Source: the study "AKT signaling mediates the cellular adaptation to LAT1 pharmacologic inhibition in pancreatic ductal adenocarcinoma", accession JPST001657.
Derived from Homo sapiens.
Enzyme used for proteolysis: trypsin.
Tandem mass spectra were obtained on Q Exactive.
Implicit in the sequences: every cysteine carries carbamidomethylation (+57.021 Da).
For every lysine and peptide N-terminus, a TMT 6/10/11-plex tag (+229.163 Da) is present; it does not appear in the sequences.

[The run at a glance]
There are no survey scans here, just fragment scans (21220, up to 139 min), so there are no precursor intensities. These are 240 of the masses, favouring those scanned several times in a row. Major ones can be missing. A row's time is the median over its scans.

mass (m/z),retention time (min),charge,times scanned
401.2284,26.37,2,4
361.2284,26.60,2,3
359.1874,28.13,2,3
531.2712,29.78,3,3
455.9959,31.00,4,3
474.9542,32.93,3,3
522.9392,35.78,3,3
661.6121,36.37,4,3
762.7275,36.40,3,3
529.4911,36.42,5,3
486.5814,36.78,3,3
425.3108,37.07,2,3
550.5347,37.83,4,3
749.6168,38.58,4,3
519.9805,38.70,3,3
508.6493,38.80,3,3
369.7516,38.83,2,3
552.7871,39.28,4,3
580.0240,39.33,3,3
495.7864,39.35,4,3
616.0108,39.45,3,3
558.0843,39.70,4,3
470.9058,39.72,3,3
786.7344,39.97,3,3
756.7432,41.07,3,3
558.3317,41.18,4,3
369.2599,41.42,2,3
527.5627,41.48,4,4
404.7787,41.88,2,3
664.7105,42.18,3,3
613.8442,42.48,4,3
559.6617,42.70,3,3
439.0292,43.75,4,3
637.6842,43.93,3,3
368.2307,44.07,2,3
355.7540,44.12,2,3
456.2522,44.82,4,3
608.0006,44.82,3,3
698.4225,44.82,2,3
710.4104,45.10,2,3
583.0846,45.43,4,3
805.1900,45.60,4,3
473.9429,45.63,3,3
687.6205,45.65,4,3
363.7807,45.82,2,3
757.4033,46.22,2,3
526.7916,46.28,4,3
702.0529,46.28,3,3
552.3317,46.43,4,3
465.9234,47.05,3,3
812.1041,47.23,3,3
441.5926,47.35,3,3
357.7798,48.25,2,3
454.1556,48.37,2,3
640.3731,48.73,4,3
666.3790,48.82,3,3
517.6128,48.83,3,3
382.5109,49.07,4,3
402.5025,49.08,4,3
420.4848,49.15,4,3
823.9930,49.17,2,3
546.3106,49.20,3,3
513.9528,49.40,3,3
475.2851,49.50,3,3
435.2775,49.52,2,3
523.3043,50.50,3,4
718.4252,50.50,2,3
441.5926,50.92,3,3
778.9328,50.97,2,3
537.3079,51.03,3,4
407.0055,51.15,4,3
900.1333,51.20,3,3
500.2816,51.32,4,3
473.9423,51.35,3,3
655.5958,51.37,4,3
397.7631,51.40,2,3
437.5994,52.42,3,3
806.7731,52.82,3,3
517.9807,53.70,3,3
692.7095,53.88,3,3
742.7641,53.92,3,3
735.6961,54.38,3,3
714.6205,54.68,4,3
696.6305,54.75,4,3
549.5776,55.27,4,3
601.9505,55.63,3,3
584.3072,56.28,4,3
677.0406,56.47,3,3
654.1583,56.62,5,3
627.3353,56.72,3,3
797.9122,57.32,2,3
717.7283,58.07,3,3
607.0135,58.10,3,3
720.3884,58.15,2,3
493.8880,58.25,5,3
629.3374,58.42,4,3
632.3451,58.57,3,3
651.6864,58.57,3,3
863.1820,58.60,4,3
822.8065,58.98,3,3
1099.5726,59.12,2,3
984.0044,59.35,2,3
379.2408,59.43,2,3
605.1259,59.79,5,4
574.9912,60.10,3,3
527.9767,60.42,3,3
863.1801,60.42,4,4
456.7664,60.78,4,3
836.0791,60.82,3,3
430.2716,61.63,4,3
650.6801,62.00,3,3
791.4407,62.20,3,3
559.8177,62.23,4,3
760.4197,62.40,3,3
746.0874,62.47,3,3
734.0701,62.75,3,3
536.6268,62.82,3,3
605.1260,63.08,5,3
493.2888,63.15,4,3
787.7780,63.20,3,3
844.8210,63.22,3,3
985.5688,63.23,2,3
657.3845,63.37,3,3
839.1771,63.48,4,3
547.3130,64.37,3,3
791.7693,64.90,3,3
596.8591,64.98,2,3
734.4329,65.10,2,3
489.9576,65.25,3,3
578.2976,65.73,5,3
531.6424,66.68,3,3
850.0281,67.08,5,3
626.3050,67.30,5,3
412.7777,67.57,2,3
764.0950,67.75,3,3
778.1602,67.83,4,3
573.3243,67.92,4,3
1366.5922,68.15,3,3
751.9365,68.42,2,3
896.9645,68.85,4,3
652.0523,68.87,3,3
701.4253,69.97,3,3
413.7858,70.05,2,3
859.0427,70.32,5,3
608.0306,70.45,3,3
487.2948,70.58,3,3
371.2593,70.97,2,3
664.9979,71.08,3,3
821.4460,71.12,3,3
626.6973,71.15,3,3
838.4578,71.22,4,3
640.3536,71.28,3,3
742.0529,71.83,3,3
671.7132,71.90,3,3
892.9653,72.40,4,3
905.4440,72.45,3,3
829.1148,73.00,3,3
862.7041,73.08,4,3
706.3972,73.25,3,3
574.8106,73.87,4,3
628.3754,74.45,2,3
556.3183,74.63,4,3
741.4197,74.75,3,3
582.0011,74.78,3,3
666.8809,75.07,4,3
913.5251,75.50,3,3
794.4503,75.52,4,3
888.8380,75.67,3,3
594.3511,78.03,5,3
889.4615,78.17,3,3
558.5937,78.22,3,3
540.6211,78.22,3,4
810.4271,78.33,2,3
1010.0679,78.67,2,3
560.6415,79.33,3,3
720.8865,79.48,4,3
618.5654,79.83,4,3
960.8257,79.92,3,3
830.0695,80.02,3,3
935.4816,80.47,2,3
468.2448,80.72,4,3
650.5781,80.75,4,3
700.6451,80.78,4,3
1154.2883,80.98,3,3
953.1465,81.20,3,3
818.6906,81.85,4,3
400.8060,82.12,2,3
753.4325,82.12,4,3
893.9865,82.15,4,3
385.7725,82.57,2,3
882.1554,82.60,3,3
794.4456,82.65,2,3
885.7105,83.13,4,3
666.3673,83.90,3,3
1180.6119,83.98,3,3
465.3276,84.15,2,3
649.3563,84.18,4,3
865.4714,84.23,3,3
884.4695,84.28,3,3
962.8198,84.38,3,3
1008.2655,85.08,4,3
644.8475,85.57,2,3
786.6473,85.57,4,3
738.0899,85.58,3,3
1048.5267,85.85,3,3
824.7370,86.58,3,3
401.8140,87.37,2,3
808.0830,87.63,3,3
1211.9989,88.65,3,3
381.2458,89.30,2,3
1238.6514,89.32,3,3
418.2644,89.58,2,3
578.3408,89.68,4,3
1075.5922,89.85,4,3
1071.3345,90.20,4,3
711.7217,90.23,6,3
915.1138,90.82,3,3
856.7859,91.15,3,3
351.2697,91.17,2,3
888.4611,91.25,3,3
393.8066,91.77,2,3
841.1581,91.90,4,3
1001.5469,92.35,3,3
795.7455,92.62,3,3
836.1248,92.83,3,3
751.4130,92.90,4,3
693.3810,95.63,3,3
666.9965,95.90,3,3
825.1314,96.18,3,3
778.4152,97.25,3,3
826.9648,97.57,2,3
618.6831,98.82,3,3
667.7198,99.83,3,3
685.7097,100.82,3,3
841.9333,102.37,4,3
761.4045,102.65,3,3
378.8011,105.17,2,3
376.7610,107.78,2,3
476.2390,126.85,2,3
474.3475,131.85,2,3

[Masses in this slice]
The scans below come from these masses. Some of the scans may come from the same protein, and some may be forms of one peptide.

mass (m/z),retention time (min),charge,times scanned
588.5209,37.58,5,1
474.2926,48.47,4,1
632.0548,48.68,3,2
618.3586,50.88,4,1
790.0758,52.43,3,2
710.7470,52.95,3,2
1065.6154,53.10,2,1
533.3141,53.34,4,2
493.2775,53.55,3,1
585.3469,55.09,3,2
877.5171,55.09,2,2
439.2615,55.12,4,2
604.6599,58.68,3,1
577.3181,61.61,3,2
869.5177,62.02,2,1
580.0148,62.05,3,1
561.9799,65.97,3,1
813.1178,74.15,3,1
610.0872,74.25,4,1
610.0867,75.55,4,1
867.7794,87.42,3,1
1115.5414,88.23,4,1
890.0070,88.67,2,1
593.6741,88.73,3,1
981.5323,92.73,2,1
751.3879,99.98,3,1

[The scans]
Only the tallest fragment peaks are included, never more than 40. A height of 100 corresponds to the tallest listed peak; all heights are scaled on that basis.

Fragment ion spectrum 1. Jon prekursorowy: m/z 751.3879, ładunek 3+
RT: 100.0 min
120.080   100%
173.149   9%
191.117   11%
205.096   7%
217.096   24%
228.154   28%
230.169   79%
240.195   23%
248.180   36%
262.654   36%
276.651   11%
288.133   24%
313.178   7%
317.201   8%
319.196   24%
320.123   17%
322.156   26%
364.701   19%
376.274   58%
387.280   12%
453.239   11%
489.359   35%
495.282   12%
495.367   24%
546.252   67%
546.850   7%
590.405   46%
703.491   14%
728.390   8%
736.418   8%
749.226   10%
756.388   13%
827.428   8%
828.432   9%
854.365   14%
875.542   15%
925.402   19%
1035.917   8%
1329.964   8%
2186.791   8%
Possible identities: {"SCS(ph)PLAFSAFGDLTIK": "99%"}
What each peak is:
376.27: y1
489.36: y2
590.41: y3
703.49: y4
875.54: y6
317.20: b1
854.37: b5
925.40: b6
546.25: b3-H3PO4
756.39: b5-H3PO4
827.43: b6-H3PO4
205.10: int FG
320.12: int FGD
120.08: imm. F
230.17: intact tag
828.43: b6-H3PO4 isotope

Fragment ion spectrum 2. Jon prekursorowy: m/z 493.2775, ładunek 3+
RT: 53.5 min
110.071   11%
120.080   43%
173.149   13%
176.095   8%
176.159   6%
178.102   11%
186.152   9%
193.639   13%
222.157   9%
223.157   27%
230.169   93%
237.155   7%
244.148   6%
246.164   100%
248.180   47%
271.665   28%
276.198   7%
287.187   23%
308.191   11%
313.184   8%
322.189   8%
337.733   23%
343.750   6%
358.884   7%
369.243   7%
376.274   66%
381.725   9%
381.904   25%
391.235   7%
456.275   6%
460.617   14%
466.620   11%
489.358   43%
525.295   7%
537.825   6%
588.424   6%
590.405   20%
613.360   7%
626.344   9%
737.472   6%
Possible identities: {"RSS(ph)TFTLK": "90%"}
What each peak is:
376.27: y1
489.36: y2
590.41: y3
737.47: y4
369.24: y4++
193.64: b1++
237.16: b2++
456.28: b2-NH3
271.67: b3-H3PO4++
322.19: b4-H3PO4++
460.62: precursor-H3PO4+++
120.08: imm. F
230.17: intact tag

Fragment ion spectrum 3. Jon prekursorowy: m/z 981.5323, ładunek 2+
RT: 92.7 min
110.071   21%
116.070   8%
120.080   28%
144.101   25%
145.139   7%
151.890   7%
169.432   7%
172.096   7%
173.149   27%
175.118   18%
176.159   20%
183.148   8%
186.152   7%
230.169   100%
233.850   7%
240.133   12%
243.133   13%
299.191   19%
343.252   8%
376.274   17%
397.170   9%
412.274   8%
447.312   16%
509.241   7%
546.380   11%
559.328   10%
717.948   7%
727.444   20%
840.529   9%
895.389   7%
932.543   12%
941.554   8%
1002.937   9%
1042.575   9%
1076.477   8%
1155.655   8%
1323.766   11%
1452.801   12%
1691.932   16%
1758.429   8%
Possible identities: {"S(ph)LEQNIQLPAALLSR": "90%"}
What each peak is:
175.12: y1
727.44: y7
840.53: y8
1323.77: y12
1452.80: y13
397.17: b1
412.27: b2-H3PO4
932.54: precursor-H3PO4++
230.17: intact tag

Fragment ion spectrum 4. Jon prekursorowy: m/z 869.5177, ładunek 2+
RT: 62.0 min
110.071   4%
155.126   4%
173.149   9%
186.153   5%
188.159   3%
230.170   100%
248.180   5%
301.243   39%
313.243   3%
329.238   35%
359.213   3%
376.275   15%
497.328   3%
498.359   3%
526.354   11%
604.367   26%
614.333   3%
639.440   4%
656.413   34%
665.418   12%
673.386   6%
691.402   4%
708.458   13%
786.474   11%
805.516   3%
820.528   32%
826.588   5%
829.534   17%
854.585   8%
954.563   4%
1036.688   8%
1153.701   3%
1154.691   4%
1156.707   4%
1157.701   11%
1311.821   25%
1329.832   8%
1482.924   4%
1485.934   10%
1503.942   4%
Possible identities: {"VPAKLS(ph)PMK": "99%"}
What each peak is:
376.28: y1
604.37: y3
329.24: b1
497.33: b3
854.59: b4
673.39: y4-H3PO4
786.47: y5-H3PO4
1311.82: y8-H3PO4
656.41: y8-H3PO4++
1036.69: b6-H3PO4
301.24: a1
826.59: a4
820.53: precursor-H3PO4++
526.35: int PAK
639.44: int PAKL
230.17: intact tag

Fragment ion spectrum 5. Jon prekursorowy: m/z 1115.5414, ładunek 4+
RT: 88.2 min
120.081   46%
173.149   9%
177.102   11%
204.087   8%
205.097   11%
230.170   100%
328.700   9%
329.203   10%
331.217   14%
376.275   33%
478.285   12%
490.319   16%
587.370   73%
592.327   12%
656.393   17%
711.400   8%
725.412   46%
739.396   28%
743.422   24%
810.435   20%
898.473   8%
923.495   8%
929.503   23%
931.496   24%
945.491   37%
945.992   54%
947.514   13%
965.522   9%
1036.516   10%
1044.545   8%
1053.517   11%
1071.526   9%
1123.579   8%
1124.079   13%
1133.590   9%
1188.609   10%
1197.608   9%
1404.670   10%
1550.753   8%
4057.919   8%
Possible identities: {"TFGGFASSSFGEQKPTGTFSSGGGSVASQGFGFSS(ph)PNK": "90%"}
What each peak is:
376.28: y1
490.32: y2
587.37: y3
331.22: b1
478.29: b2
592.33: b4
739.40: b5
810.44: b6
1071.53: b9
1404.67: b12
945.49: b14++
1044.55: b16++
1123.58: b18++
656.39: y4-H3PO4
328.70: y4-H3PO4++
743.42: y5-H3PO4
947.51: y7-H3PO4
1053.52: b9-H2O
1188.61: b19-NH3++
711.40: a5
177.10: int FG-CO
205.10: int FG
120.08: imm. F
230.17: intact tag
945.99: b14++ isotope
1124.08: b18++ isotope

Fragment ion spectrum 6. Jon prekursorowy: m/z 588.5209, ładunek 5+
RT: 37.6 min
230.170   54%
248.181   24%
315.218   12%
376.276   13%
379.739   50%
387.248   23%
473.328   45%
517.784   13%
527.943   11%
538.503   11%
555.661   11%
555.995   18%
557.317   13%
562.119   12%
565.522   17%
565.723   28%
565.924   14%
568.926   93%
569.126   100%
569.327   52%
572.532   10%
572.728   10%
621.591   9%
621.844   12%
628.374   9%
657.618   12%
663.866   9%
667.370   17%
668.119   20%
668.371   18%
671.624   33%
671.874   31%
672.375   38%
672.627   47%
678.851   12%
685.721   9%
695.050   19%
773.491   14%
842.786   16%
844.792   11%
Possible identities: {"KADKES(ph)RPENEEERPK": "90%"}
What each peak is:
376.28: y1
473.33: y2
315.22: y3++
379.74: y4++
678.85: y9++
773.49: b3
387.25: b3++
568.93: precursor-H3PO4^5
230.17: intact tag
569.13: precursor-H3PO4^5 isotope
569.33: precursor-H3PO4^5 2nd isotope

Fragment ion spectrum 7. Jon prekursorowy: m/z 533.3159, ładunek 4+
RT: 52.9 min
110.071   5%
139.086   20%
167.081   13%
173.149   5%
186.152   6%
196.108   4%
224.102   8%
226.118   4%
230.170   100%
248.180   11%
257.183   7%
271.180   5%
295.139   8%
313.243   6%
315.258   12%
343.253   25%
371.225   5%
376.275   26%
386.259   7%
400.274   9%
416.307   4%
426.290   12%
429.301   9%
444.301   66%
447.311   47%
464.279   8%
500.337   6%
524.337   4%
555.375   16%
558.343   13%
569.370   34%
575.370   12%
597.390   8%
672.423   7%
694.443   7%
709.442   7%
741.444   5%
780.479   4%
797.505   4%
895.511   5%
Possible identities: {"ITPPAAKPGS(ph)PQAK": "90%"}
What each peak is:
376.28: y1
447.31: y2
575.37: y3
672.42: y4
343.25: b1
444.30: b2
709.44: b5
780.48: b6
569.37: b7++
429.30: y2-H2O
558.34: y3-NH3
741.44: y5-H3PO4
371.23: y5-H3PO4++
895.51: y7-H3PO4
426.29: b2-H2O
315.26: a1
416.31: a2
226.12: int PQ
500.34: int AAK
597.39: int PAAK
694.44: int PPAAK
230.17: intact tag

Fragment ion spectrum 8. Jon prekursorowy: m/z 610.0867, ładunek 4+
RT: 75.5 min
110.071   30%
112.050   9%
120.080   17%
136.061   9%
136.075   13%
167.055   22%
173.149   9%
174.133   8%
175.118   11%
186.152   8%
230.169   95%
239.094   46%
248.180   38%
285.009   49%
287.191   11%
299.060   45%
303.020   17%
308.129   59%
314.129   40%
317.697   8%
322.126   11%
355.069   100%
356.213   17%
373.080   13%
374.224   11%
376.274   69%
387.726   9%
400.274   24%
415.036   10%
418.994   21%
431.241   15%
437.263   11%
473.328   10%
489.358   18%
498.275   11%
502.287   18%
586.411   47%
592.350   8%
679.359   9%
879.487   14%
Possible identities: {"GIPHS(ph)ASPVSPDGVQIPLK": "55%", "GIPHSAS(ph)PVSPDGVQIPLK": "20%", "GIPHSASPVS(ph)PDGVQIPLK": "10%"}
Same sequence; the site is what is uncertain.
What each peak is (first sequence):
376.27: y1
489.36: y2
586.41: y3
287.19: b1
400.27: b2
317.70: b4++
387.73: b6-H3PO4++
431.24: b7-H3PO4++
110.07: imm. H
230.17: intact tag

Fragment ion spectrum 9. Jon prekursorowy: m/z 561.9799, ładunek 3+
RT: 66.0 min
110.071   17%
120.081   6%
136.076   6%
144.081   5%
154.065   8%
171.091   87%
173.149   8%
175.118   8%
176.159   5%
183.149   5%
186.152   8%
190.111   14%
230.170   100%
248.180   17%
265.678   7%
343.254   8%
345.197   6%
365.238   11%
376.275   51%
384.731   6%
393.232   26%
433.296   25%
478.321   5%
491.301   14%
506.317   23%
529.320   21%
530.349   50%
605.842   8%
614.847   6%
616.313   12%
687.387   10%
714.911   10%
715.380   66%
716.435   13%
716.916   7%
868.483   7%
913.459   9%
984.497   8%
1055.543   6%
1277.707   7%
Possible identities: {"YIPS(ph)RGPLDK": "90%"}
What each peak is:
376.28: y1
491.30: y2
393.23: b1
506.32: b2
605.84: b9-H3PO4++
365.24: a1
478.32: a2
529.32: precursor-H3PO4+++
136.08: imm. Y
230.17: intact tag

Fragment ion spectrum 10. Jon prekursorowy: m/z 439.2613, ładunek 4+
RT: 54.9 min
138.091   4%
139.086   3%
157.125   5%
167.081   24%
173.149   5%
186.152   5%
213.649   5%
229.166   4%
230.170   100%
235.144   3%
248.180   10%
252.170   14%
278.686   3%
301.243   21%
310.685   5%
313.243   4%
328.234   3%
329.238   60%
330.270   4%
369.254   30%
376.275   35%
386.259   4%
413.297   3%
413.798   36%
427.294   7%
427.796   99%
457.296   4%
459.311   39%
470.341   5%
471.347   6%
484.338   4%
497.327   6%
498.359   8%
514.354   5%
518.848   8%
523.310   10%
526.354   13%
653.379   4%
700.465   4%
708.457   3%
Relative to scan 4, the neutral mass is about 16.00 Da heavier. Shared peaks include that scan's b1, b3 and y1.
Possible identities: {"VPAKLS(ph)PM(ox)K": "99%"}
What each peak is:
376.28: y1
523.31: y2
310.69: y3++
329.24: b1
497.33: b3
427.80: b4++
484.34: b5++
459.31: y2-CH4SO
278.69: y3-CH4SO++
518.85: b6-H3PO4++
301.24: a1
471.35: int KL
526.35: int PAK
230.17: intact tag

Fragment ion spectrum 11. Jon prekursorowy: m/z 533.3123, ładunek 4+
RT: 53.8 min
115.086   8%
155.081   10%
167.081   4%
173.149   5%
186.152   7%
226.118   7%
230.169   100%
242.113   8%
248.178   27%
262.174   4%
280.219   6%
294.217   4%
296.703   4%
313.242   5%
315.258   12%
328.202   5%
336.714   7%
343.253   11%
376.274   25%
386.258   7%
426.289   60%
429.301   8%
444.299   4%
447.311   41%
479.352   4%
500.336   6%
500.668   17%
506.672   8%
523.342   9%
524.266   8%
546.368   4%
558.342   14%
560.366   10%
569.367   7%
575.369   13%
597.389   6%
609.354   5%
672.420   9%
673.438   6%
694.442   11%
The same precursor as scan 7. A modification may sit on another residue here, which would move the fragments between the two sites. Recurring here: scan 7's b1, y1, y2, y3 and y4.
Possible identities: {"IT(ph)PPAAKPGSPQAK": "98%"}
What each peak is:
376.27: y1
447.31: y2
575.37: y3
672.42: y4
336.71: y4++
343.25: b1
524.27: b2
609.35: b7++
429.30: y2-H2O
558.34: y3-NH3
328.20: y4-NH3++
426.29: b2-H3PO4
523.34: b3-H3PO4
560.37: b7-H3PO4++
315.26: a1
155.08: int PG
226.12: int PQ
242.11: int PGS
500.34: int AAK
597.39: int PAAK
694.44: int PPAAK
230.17: intact tag

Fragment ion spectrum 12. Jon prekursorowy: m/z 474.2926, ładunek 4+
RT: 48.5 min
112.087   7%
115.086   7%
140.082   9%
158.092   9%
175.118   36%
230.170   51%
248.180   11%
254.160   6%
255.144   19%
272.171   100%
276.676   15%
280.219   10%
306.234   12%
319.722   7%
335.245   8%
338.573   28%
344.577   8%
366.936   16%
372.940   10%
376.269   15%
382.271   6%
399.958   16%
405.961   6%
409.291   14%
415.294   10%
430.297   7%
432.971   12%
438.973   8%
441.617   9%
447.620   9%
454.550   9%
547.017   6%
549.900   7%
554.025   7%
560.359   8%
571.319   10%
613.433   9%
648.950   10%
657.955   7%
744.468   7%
Possible identities: {"KKS(ph)IVAVEPR": "90%"}
What each peak is:
175.12: y1
272.17: y2
571.32: y5
158.09: y1-NH3
254.16: y2-H2O
255.14: y2-NH3
613.43: b5-H3PO4++
648.95: b6-H3PO4++
112.09: imm. R-NH3
230.17: intact tag

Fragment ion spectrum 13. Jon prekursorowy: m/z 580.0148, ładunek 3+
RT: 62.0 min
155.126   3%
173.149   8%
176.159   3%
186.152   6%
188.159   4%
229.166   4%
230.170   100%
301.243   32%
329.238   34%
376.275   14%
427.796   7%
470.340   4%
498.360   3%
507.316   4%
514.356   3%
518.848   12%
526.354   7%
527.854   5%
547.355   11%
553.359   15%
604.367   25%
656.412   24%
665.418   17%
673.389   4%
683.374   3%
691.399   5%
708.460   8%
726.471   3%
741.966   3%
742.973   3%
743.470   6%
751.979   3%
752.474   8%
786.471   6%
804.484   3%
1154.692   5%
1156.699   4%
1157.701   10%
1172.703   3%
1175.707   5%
The same neutral mass as scan 4, at another charge and at about the same time. The peaks in common include scan 4's b1, y1 and y3.
Possible identities: {"VPAKLS(ph)PMK": "99%"}
What each peak is:
376.28: y1
507.32: y2
604.37: y3
329.24: b1
427.80: b4++
673.39: y4-H3PO4
786.47: y5-H3PO4
656.41: y8-H3PO4++
518.85: b6-H3PO4++
301.24: a1
547.36: precursor-H3PO4+++
526.35: int PAK
230.17: intact tag

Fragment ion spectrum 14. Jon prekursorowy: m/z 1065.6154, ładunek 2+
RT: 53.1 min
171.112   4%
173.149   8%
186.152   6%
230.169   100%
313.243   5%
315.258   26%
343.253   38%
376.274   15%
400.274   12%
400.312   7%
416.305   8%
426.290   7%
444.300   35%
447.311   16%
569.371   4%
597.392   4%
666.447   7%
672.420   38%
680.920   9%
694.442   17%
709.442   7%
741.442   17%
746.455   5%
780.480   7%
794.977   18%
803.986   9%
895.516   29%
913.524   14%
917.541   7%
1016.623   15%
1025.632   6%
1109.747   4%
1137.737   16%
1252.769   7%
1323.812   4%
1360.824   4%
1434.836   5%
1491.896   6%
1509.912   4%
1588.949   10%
The same neutral mass as scan 11, at another charge. A modification may sit on another residue here, which would move the fragments between the two sites. Shared peaks include that scan's b1, y1, y2 and y4.
Possible identities: {"ITPPAAKPGS(ph)PQAK": "99%"}
What each peak is:
376.27: y1
447.31: y2
672.42: y4
343.25: b1
444.30: b2
709.44: b5
780.48: b6
1137.74: b7
569.37: b7++
741.44: y5-H3PO4
895.52: y7-H3PO4
1252.77: y8-H3PO4
1323.81: y9-H3PO4
1491.90: y11-H3PO4
746.46: y11-H3PO4++
1588.95: y12-H3PO4
794.98: y12-H3PO4++
426.29: b2-H2O
1360.82: b10-H3PO4
680.92: b10-H3PO4++
315.26: a1
416.31: a2
1109.75: a7
1016.62: precursor-H3PO4++
597.39: int PAAK
694.44: int PPAAK
230.17: intact tag

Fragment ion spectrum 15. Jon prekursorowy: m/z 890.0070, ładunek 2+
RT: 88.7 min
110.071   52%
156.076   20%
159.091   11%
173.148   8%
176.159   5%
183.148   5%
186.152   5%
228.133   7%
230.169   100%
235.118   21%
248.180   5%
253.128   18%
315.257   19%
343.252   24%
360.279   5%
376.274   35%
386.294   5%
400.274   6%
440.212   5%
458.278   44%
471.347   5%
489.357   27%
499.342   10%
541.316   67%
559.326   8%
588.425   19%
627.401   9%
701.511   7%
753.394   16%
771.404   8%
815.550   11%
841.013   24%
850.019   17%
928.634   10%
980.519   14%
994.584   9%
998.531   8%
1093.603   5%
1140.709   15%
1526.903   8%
Possible identities: {"LDT(ph)PDINIVLK": "99%"}
What each peak is:
376.27: y1
489.36: y2
588.43: y3
701.51: y4
815.55: y5
928.63: y6
1140.71: y8
343.25: b1
458.28: b2
471.35: y2-H2O
541.32: b3-H3PO4
753.39: b5-H3PO4
980.52: b7-H3PO4
1093.60: b8-H3PO4
315.26: a1
841.01: precursor-H3PO4++
228.13: int IN
440.21: int PDIN
230.17: intact tag

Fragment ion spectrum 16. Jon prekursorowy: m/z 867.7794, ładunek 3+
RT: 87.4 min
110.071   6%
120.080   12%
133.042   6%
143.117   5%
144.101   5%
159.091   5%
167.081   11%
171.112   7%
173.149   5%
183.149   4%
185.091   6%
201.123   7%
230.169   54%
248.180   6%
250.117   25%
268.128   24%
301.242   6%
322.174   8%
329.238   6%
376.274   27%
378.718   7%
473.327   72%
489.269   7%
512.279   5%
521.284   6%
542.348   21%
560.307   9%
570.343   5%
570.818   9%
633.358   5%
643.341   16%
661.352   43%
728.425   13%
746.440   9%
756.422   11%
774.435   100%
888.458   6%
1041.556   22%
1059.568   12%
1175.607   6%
Possible identities: {"VCATLPSTVAVTSVCWS(ph)PK": "90%"}
What each peak is:
376.27: y1
473.33: y2
329.24: b1
489.27: b2
560.31: b3
661.35: b4
774.44: b5
1059.57: b8
542.35: y3-H3PO4
728.43: y4-H3PO4
888.46: y5-H3PO4
1175.61: y8-H3PO4
643.34: b4-H2O
756.42: b5-H2O
1041.56: b8-H2O
301.24: a1
633.36: a4
746.44: a5
143.12: int VA-CO
167.08: int PS-H2O
171.11: int VA
185.09: int PS
201.12: int TV
133.04: imm. C(cam)
159.09: imm. W
230.17: intact tag

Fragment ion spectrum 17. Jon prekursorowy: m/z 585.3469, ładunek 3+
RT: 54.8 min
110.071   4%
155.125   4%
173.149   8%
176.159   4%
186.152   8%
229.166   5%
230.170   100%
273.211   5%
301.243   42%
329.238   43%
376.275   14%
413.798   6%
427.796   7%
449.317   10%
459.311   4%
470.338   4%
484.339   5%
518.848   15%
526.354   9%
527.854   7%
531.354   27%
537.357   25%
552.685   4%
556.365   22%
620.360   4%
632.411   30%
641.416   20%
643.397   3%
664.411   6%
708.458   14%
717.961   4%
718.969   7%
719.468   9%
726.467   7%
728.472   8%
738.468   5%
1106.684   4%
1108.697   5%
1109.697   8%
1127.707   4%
Same neutral mass as scan 10, in a different charge state and at about the same time. The peaks in common include that scan's b1, b4++, b5++ and y1.
Possible identities: {"VPAKLS(ph)PM(ox)K": "99%"}
What each peak is:
376.28: y1
620.36: y3
329.24: b1
427.80: b4++
484.34: b5++
459.31: y2-CH4SO
556.37: y3-CH4SO
664.41: y8-H3PO4++
518.85: b6-H3PO4++
301.24: a1
552.69: precursor-H3PO4+++
526.35: int PAK
230.17: intact tag

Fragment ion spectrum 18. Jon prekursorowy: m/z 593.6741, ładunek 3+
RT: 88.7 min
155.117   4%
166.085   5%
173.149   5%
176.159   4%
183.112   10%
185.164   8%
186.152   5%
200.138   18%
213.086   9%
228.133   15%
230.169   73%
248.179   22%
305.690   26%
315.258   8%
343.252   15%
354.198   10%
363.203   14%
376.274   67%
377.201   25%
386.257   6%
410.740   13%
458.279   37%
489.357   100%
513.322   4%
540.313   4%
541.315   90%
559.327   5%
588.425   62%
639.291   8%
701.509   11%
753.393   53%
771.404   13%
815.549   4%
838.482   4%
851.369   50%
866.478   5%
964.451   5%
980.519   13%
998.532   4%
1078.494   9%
The same neutral mass as scan 15, at another charge and at about the same time. Shared peaks include scan 15's b1, b2, y1, y2, y3, y4 and y5.
Possible identities: {"LDT(ph)PDINIVLK": "99%"}
What each peak is:
376.27: y1
489.36: y2
588.43: y3
701.51: y4
815.55: y5
343.25: b1
458.28: b2
639.29: b3
851.37: b5
964.45: b6
1078.49: b7
541.32: b3-H3PO4
753.39: b5-H3PO4
866.48: b6-H3PO4
980.52: b7-H3PO4
315.26: a1
200.14: int IN-CO
213.09: int PD
228.13: int IN
230.17: intact tag

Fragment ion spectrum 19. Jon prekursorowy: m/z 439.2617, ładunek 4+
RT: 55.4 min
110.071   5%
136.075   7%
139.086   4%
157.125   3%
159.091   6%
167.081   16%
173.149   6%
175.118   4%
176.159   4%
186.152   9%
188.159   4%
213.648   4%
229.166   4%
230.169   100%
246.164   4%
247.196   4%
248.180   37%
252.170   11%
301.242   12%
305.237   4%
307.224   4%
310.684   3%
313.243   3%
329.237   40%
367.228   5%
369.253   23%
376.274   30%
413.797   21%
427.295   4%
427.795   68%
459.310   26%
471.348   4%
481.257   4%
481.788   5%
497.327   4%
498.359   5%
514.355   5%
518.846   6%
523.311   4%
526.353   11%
Same neutral mass as scan 17, in a different charge state. Recurring here: that scan's b1, b4++ and y1.
Possible identities: {"VPAKLS(ph)PM(ox)K": "99%"}
What each peak is:
376.27: y1
523.31: y2
310.68: y3++
329.24: b1
497.33: b3
427.80: b4++
459.31: y2-CH4SO
518.85: b6-H3PO4++
301.24: a1
526.35: int PAK
230.17: intact tag

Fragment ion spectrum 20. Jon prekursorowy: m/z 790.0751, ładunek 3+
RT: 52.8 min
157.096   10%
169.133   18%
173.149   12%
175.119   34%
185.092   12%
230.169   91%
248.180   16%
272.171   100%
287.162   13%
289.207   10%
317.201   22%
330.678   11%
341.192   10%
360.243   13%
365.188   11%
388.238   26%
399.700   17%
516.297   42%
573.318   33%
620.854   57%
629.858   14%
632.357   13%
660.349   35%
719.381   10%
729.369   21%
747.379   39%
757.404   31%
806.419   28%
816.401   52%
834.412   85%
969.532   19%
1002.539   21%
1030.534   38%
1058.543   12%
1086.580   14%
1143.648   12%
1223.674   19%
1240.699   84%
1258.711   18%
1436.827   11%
Possible identities: {"SAQGSSSPVPSMVQKS(ph)PR": "98%"}
What each peak is:
175.12: y1
272.17: y2
719.38: y10++
317.20: b1
388.24: b2
516.30: b3
573.32: b4
660.35: b5
747.38: b6
834.41: b7
1030.53: b9
341.19: y3-H3PO4
1143.65: y8-H3PO4
1240.70: y9-H3PO4
620.85: y9-H3PO4++
1436.83: y11-H3PO4
729.37: b6-H2O
816.40: b7-H2O
289.21: a1
360.24: a2
632.36: a5
806.42: a7
1002.54: a9
157.10: int SP-CO
185.09: int SP
230.17: intact tag

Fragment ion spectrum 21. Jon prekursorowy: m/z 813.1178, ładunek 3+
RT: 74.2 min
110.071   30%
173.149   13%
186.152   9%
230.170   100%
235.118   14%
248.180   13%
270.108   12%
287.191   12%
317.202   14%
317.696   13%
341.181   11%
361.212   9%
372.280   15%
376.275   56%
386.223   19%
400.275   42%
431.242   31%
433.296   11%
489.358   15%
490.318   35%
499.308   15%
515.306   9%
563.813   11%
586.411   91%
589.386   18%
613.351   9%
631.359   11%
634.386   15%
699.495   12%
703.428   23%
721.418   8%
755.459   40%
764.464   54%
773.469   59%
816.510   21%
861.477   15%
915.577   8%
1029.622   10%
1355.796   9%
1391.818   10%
Possible identities: {"GIPHSAS(ph)PVSPDGVQIPLK": "90%"}
What each peak is:
376.28: y1
489.36: y2
586.41: y3
699.50: y4
287.19: b1
400.28: b2
634.39: b4
317.70: b4++
721.42: b5
361.21: b5++
861.48: b7-H3PO4
431.24: b7-H3PO4++
372.28: a2
270.11: int PDG
110.07: imm. H
230.17: intact tag

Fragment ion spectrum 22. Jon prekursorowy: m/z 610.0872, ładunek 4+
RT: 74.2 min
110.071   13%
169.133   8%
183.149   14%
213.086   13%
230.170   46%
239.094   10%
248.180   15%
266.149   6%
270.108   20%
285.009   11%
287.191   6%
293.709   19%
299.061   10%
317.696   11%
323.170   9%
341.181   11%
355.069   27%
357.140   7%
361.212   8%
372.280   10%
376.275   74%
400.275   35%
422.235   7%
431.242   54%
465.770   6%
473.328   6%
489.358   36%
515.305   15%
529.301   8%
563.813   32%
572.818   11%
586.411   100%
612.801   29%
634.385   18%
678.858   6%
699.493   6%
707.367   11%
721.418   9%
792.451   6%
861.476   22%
Same neutral mass as scan 21, at another charge and at about the same time. Recurring here: scan 21's b4, b4++, b5, b5++, y1, y2, y3 and y4.
Possible identities: {"GIPHSAS(ph)PVSPDGVQIPLK": "99%"}
What each peak is:
376.28: y1
489.36: y2
586.41: y3
293.71: y3++
699.49: y4
287.19: b1
400.28: b2
634.39: b4
317.70: b4++
721.42: b5
361.21: b5++
792.45: b6
861.48: b7-H3PO4
431.24: b7-H3PO4++
529.30: b9-H3PO4++
572.82: b10-H3PO4++
612.80: b10-H2O++
678.86: b12-H3PO4++
707.37: b13-H3PO4++
372.28: a2
213.09: int PD
270.11: int PDG
357.14: int SPDG
110.07: imm. H
230.17: intact tag

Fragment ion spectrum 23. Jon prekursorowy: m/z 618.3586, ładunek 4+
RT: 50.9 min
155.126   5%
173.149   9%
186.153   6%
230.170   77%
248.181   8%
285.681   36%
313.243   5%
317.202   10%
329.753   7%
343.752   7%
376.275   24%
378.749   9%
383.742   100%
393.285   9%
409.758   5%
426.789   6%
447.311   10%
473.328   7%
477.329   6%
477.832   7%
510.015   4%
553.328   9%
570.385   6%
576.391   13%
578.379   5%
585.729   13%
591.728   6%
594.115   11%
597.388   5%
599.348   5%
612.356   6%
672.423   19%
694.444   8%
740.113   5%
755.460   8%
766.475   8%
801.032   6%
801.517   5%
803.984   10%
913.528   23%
Compared with scan 7, the neutral mass is about 340.17 Da heavier. The peaks in common include that scan's y1, y2 and y4.
Possible identities: {"SPRIT(ph)PPAAKPGSPQAK": "99%"}
What each peak is:
376.28: y1
447.31: y2
672.42: y4
913.53: y7
755.46: y11++
803.98: y12++
317.20: b1
285.68: b3++
553.33: b3-NH3
766.48: b5-H3PO4
383.74: b5-H3PO4++
597.39: int PAAK
694.44: int PPAAK
230.17: intact tag

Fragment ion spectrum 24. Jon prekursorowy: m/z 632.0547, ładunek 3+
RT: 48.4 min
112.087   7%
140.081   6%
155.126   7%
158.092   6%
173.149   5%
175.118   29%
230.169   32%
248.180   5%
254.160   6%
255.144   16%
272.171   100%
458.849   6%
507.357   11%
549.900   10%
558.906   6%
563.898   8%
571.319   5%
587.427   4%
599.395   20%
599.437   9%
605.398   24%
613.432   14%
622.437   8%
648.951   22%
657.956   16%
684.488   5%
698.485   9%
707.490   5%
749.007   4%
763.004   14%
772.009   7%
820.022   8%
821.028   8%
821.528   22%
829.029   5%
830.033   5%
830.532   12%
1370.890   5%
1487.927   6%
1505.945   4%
The same neutral mass as scan 12, in a different charge state and at about the same time. The peaks in common include that scan's y1, y2 and y5.
Possible identities: {"KKS(ph)IVAVEPR": "99%"}
What each peak is:
175.12: y1
272.17: y2
571.32: y5
587.43: b1
158.09: y1-NH3
254.16: y2-H2O
255.14: y2-NH3
507.36: b3-H3PO4++
563.90: b4-H3PO4++
613.43: b5-H3PO4++
648.95: b6-H3PO4++
698.49: b7-H3PO4++
763.00: b8-H3PO4++
599.40: precursor-H3PO4+++
112.09: imm. R-NH3
230.17: intact tag

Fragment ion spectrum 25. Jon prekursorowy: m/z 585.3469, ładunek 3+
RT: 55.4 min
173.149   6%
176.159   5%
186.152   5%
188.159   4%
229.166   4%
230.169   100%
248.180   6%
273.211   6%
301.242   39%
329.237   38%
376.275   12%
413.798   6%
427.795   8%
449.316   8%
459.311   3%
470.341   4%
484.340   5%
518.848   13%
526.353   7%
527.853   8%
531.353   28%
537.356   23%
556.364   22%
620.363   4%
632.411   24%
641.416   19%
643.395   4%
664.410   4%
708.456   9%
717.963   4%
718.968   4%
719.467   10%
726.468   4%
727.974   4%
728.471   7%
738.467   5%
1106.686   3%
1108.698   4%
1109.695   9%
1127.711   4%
Same precursor as scan 17. Recurring here: scan 17's b1, b4++, b5++, y1 and y3.
Possible identities: {"VPAKLS(ph)PM(ox)K": "99%"}
What each peak is:
376.28: y1
620.36: y3
329.24: b1
427.80: b4++
484.34: b5++
459.31: y2-CH4SO
556.36: y3-CH4SO
664.41: y8-H3PO4++
518.85: b6-H3PO4++
301.24: a1
526.35: int PAK
230.17: intact tag

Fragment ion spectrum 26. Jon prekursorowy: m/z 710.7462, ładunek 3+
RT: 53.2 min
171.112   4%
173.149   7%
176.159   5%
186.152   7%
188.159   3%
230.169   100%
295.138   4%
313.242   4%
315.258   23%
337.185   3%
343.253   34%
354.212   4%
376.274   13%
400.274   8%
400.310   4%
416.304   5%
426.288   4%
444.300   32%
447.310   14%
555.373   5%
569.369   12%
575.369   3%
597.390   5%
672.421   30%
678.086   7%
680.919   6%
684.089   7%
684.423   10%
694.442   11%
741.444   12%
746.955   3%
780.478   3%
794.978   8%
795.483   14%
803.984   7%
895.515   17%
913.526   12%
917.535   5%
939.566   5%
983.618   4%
Same neutral mass as scan 14, in a different charge state and at about the same time. Recurring here: scan 14's b1, b2, b6, b7++, y1, y2 and y4.
Possible identities: {"ITPPAAKPGS(ph)PQAK": "99%"}
What each peak is:
376.27: y1
447.31: y2
575.37: y3
672.42: y4
343.25: b1
444.30: b2
780.48: b6
569.37: b7++
741.44: y5-H3PO4
895.52: y7-H3PO4
794.98: y12-H3PO4++
426.29: b2-H2O
680.92: b10-H3PO4++
315.26: a1
416.30: a2
678.09: precursor-H3PO4+++
337.19: int PPAA
597.39: int PAAK
694.44: int PPAAK
230.17: intact tag
795.48: y12-H3PO4++ isotope

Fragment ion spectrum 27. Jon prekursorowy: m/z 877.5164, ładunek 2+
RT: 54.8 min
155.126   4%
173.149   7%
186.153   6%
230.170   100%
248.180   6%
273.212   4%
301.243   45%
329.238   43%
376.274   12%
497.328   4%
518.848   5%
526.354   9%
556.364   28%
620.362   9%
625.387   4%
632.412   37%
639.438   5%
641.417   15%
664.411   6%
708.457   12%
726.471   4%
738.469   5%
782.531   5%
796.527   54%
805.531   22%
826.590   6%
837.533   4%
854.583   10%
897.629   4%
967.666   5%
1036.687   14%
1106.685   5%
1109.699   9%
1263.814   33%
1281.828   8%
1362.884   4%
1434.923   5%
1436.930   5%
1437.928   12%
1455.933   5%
Same neutral mass as scan 19, in a different charge state. Recurring here: scan 19's b1, b3 and y1.
Possible identities: {"VPAKLS(ph)PM(ox)K": "99%"}
What each peak is:
376.27: y1
620.36: y3
329.24: b1
497.33: b3
854.58: b4
967.67: b5
556.36: y3-CH4SO
664.41: y8-H3PO4++
1036.69: b6-H3PO4
518.85: b6-H3PO4++
301.24: a1
826.59: a4
526.35: int PAK
639.44: int PAKL
230.17: intact tag

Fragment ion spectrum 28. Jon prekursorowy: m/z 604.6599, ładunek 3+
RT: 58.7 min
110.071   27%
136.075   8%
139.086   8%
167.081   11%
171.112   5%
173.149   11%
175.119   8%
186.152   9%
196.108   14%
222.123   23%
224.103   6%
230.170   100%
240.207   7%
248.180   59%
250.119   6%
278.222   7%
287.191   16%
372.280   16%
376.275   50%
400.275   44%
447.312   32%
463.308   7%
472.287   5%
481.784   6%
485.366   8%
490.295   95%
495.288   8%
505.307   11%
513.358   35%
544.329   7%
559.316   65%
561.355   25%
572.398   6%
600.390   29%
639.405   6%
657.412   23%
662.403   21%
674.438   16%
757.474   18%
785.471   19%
Possible identities: {"GLLSGQTS(ph)PTNAK": "80%", "GLLSGQT(ph)SPTNAK": "20%"}
Same sequence; the site is what is uncertain.
What each peak is (first sequence):
376.28: y1
447.31: y2
561.36: y3
662.40: y4
287.19: b1
400.28: b2
513.36: b3
600.39: b4
657.41: b5
785.47: b6
544.33: y3-NH3
639.41: b5-H2O
372.28: a2
485.37: a3
572.40: a4
757.47: a6
230.17: intact tag

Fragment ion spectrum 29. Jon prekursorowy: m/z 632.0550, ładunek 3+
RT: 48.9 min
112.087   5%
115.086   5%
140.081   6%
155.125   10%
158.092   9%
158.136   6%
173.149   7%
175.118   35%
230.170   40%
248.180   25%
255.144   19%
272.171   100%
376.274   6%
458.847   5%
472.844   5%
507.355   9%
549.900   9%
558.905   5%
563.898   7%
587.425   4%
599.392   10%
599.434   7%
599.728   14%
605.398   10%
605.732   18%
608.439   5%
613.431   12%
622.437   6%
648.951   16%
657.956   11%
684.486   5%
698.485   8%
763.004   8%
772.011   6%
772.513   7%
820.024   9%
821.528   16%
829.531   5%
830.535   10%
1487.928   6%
Same precursor as scan 24. Shared peaks include that scan's b1, y1 and y2.
Possible identities: {"KKS(ph)IVAVEPR": "99%"}
What each peak is:
175.12: y1
272.17: y2
587.43: b1
472.84: b2++
158.09: y1-NH3
255.14: y2-NH3
507.36: b3-H3PO4++
563.90: b4-H3PO4++
613.43: b5-H3PO4++
648.95: b6-H3PO4++
698.49: b7-H3PO4++
763.00: b8-H3PO4++
599.39: precursor-H3PO4+++
112.09: imm. R-NH3
230.17: intact tag
599.73: precursor-H3PO4+++ isotope

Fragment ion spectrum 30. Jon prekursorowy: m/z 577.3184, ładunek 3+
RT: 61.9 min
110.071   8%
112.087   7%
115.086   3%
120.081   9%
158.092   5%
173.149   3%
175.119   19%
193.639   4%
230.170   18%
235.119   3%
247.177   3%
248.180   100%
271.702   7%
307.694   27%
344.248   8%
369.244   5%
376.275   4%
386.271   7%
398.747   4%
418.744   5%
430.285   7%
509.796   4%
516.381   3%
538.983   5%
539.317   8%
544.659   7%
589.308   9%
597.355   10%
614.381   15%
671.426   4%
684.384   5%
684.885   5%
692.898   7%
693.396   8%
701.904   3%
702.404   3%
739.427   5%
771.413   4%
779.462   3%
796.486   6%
Possible identities: not identified

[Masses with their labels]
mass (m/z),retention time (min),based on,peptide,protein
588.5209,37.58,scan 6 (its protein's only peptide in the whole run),KADKES(ph)RPENEEERPK,RP2 (rests on one peptide)
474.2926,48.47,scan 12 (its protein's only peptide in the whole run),KKS(ph)IVAVEPR,ZMYM4 (rests on one peptide)
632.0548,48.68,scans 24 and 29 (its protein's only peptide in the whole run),KKS(ph)IVAVEPR,ZMYM4 (rests on one peptide)
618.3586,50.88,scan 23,SPRIT(ph)PPAAKPGSPQAK,NUP214
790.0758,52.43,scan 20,SAQGSSSPVPSMVQKS(ph)PR,NUP214
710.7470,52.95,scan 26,ITPPAAKPGS(ph)PQAK,NUP214
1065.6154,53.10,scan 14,ITPPAAKPGS(ph)PQAK,NUP214
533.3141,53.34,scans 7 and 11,IT(ph)PPAAKPGSPQAK,NUP214
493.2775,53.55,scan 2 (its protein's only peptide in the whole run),RSS(ph)TFTLK,ZNF407 (rests on one peptide)
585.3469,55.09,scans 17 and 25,VPAKLS(ph)PM(ox)K,NUP214
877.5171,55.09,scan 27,VPAKLS(ph)PM(ox)K,NUP214
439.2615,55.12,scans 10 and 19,VPAKLS(ph)PM(ox)K,NUP214
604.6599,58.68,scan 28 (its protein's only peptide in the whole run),GLLSGQTS(ph)PTNAK (site uncertain),BORCS5 (rests on one peptide)
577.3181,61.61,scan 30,unlabelled,-
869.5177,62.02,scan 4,VPAKLS(ph)PMK,NUP214
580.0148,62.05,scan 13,VPAKLS(ph)PMK,NUP214
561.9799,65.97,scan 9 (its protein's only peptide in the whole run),YIPS(ph)RGPLDK,RPL10 (rests on one peptide)
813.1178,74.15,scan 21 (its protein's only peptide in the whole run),GIPHSAS(ph)PVSPDGVQIPLK,RHBDF2 (rests on one peptide)
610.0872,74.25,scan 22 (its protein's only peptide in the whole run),GIPHSAS(ph)PVSPDGVQIPLK,RHBDF2 (rests on one peptide)
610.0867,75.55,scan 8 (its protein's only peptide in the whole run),GIPHS(ph)ASPVSPDGVQIPLK (site uncertain),RHBDF2 (rests on one peptide)
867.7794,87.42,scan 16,VCATLPSTVAVTSVCWS(ph)PK,NUP214
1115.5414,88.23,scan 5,TFGGFASSSFGEQKPTGTFSSGGGSVASQGFGFSS(ph)PNK,NUP214
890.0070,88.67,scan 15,LDT(ph)PDINIVLK,NKTR
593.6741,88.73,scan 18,LDT(ph)PDINIVLK,NKTR
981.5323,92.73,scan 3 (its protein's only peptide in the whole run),S(ph)LEQNIQLPAALLSR,MCM7 (rests on one peptide)
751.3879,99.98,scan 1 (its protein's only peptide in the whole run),SCS(ph)PLAFSAFGDLTIK,MVB12A (rests on one peptide)

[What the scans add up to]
- Scans 4, 5, 7, 10, 11, 13, 14, 16, 17, 19, 20, 23, 25, 26 and 27: 6 peptides of Nuclear pore complex protein Nup214 (NUP214, P35658). These scans cover residues 185-203, 651-682, 935-943 and 1929-1966 of its 2090 residues.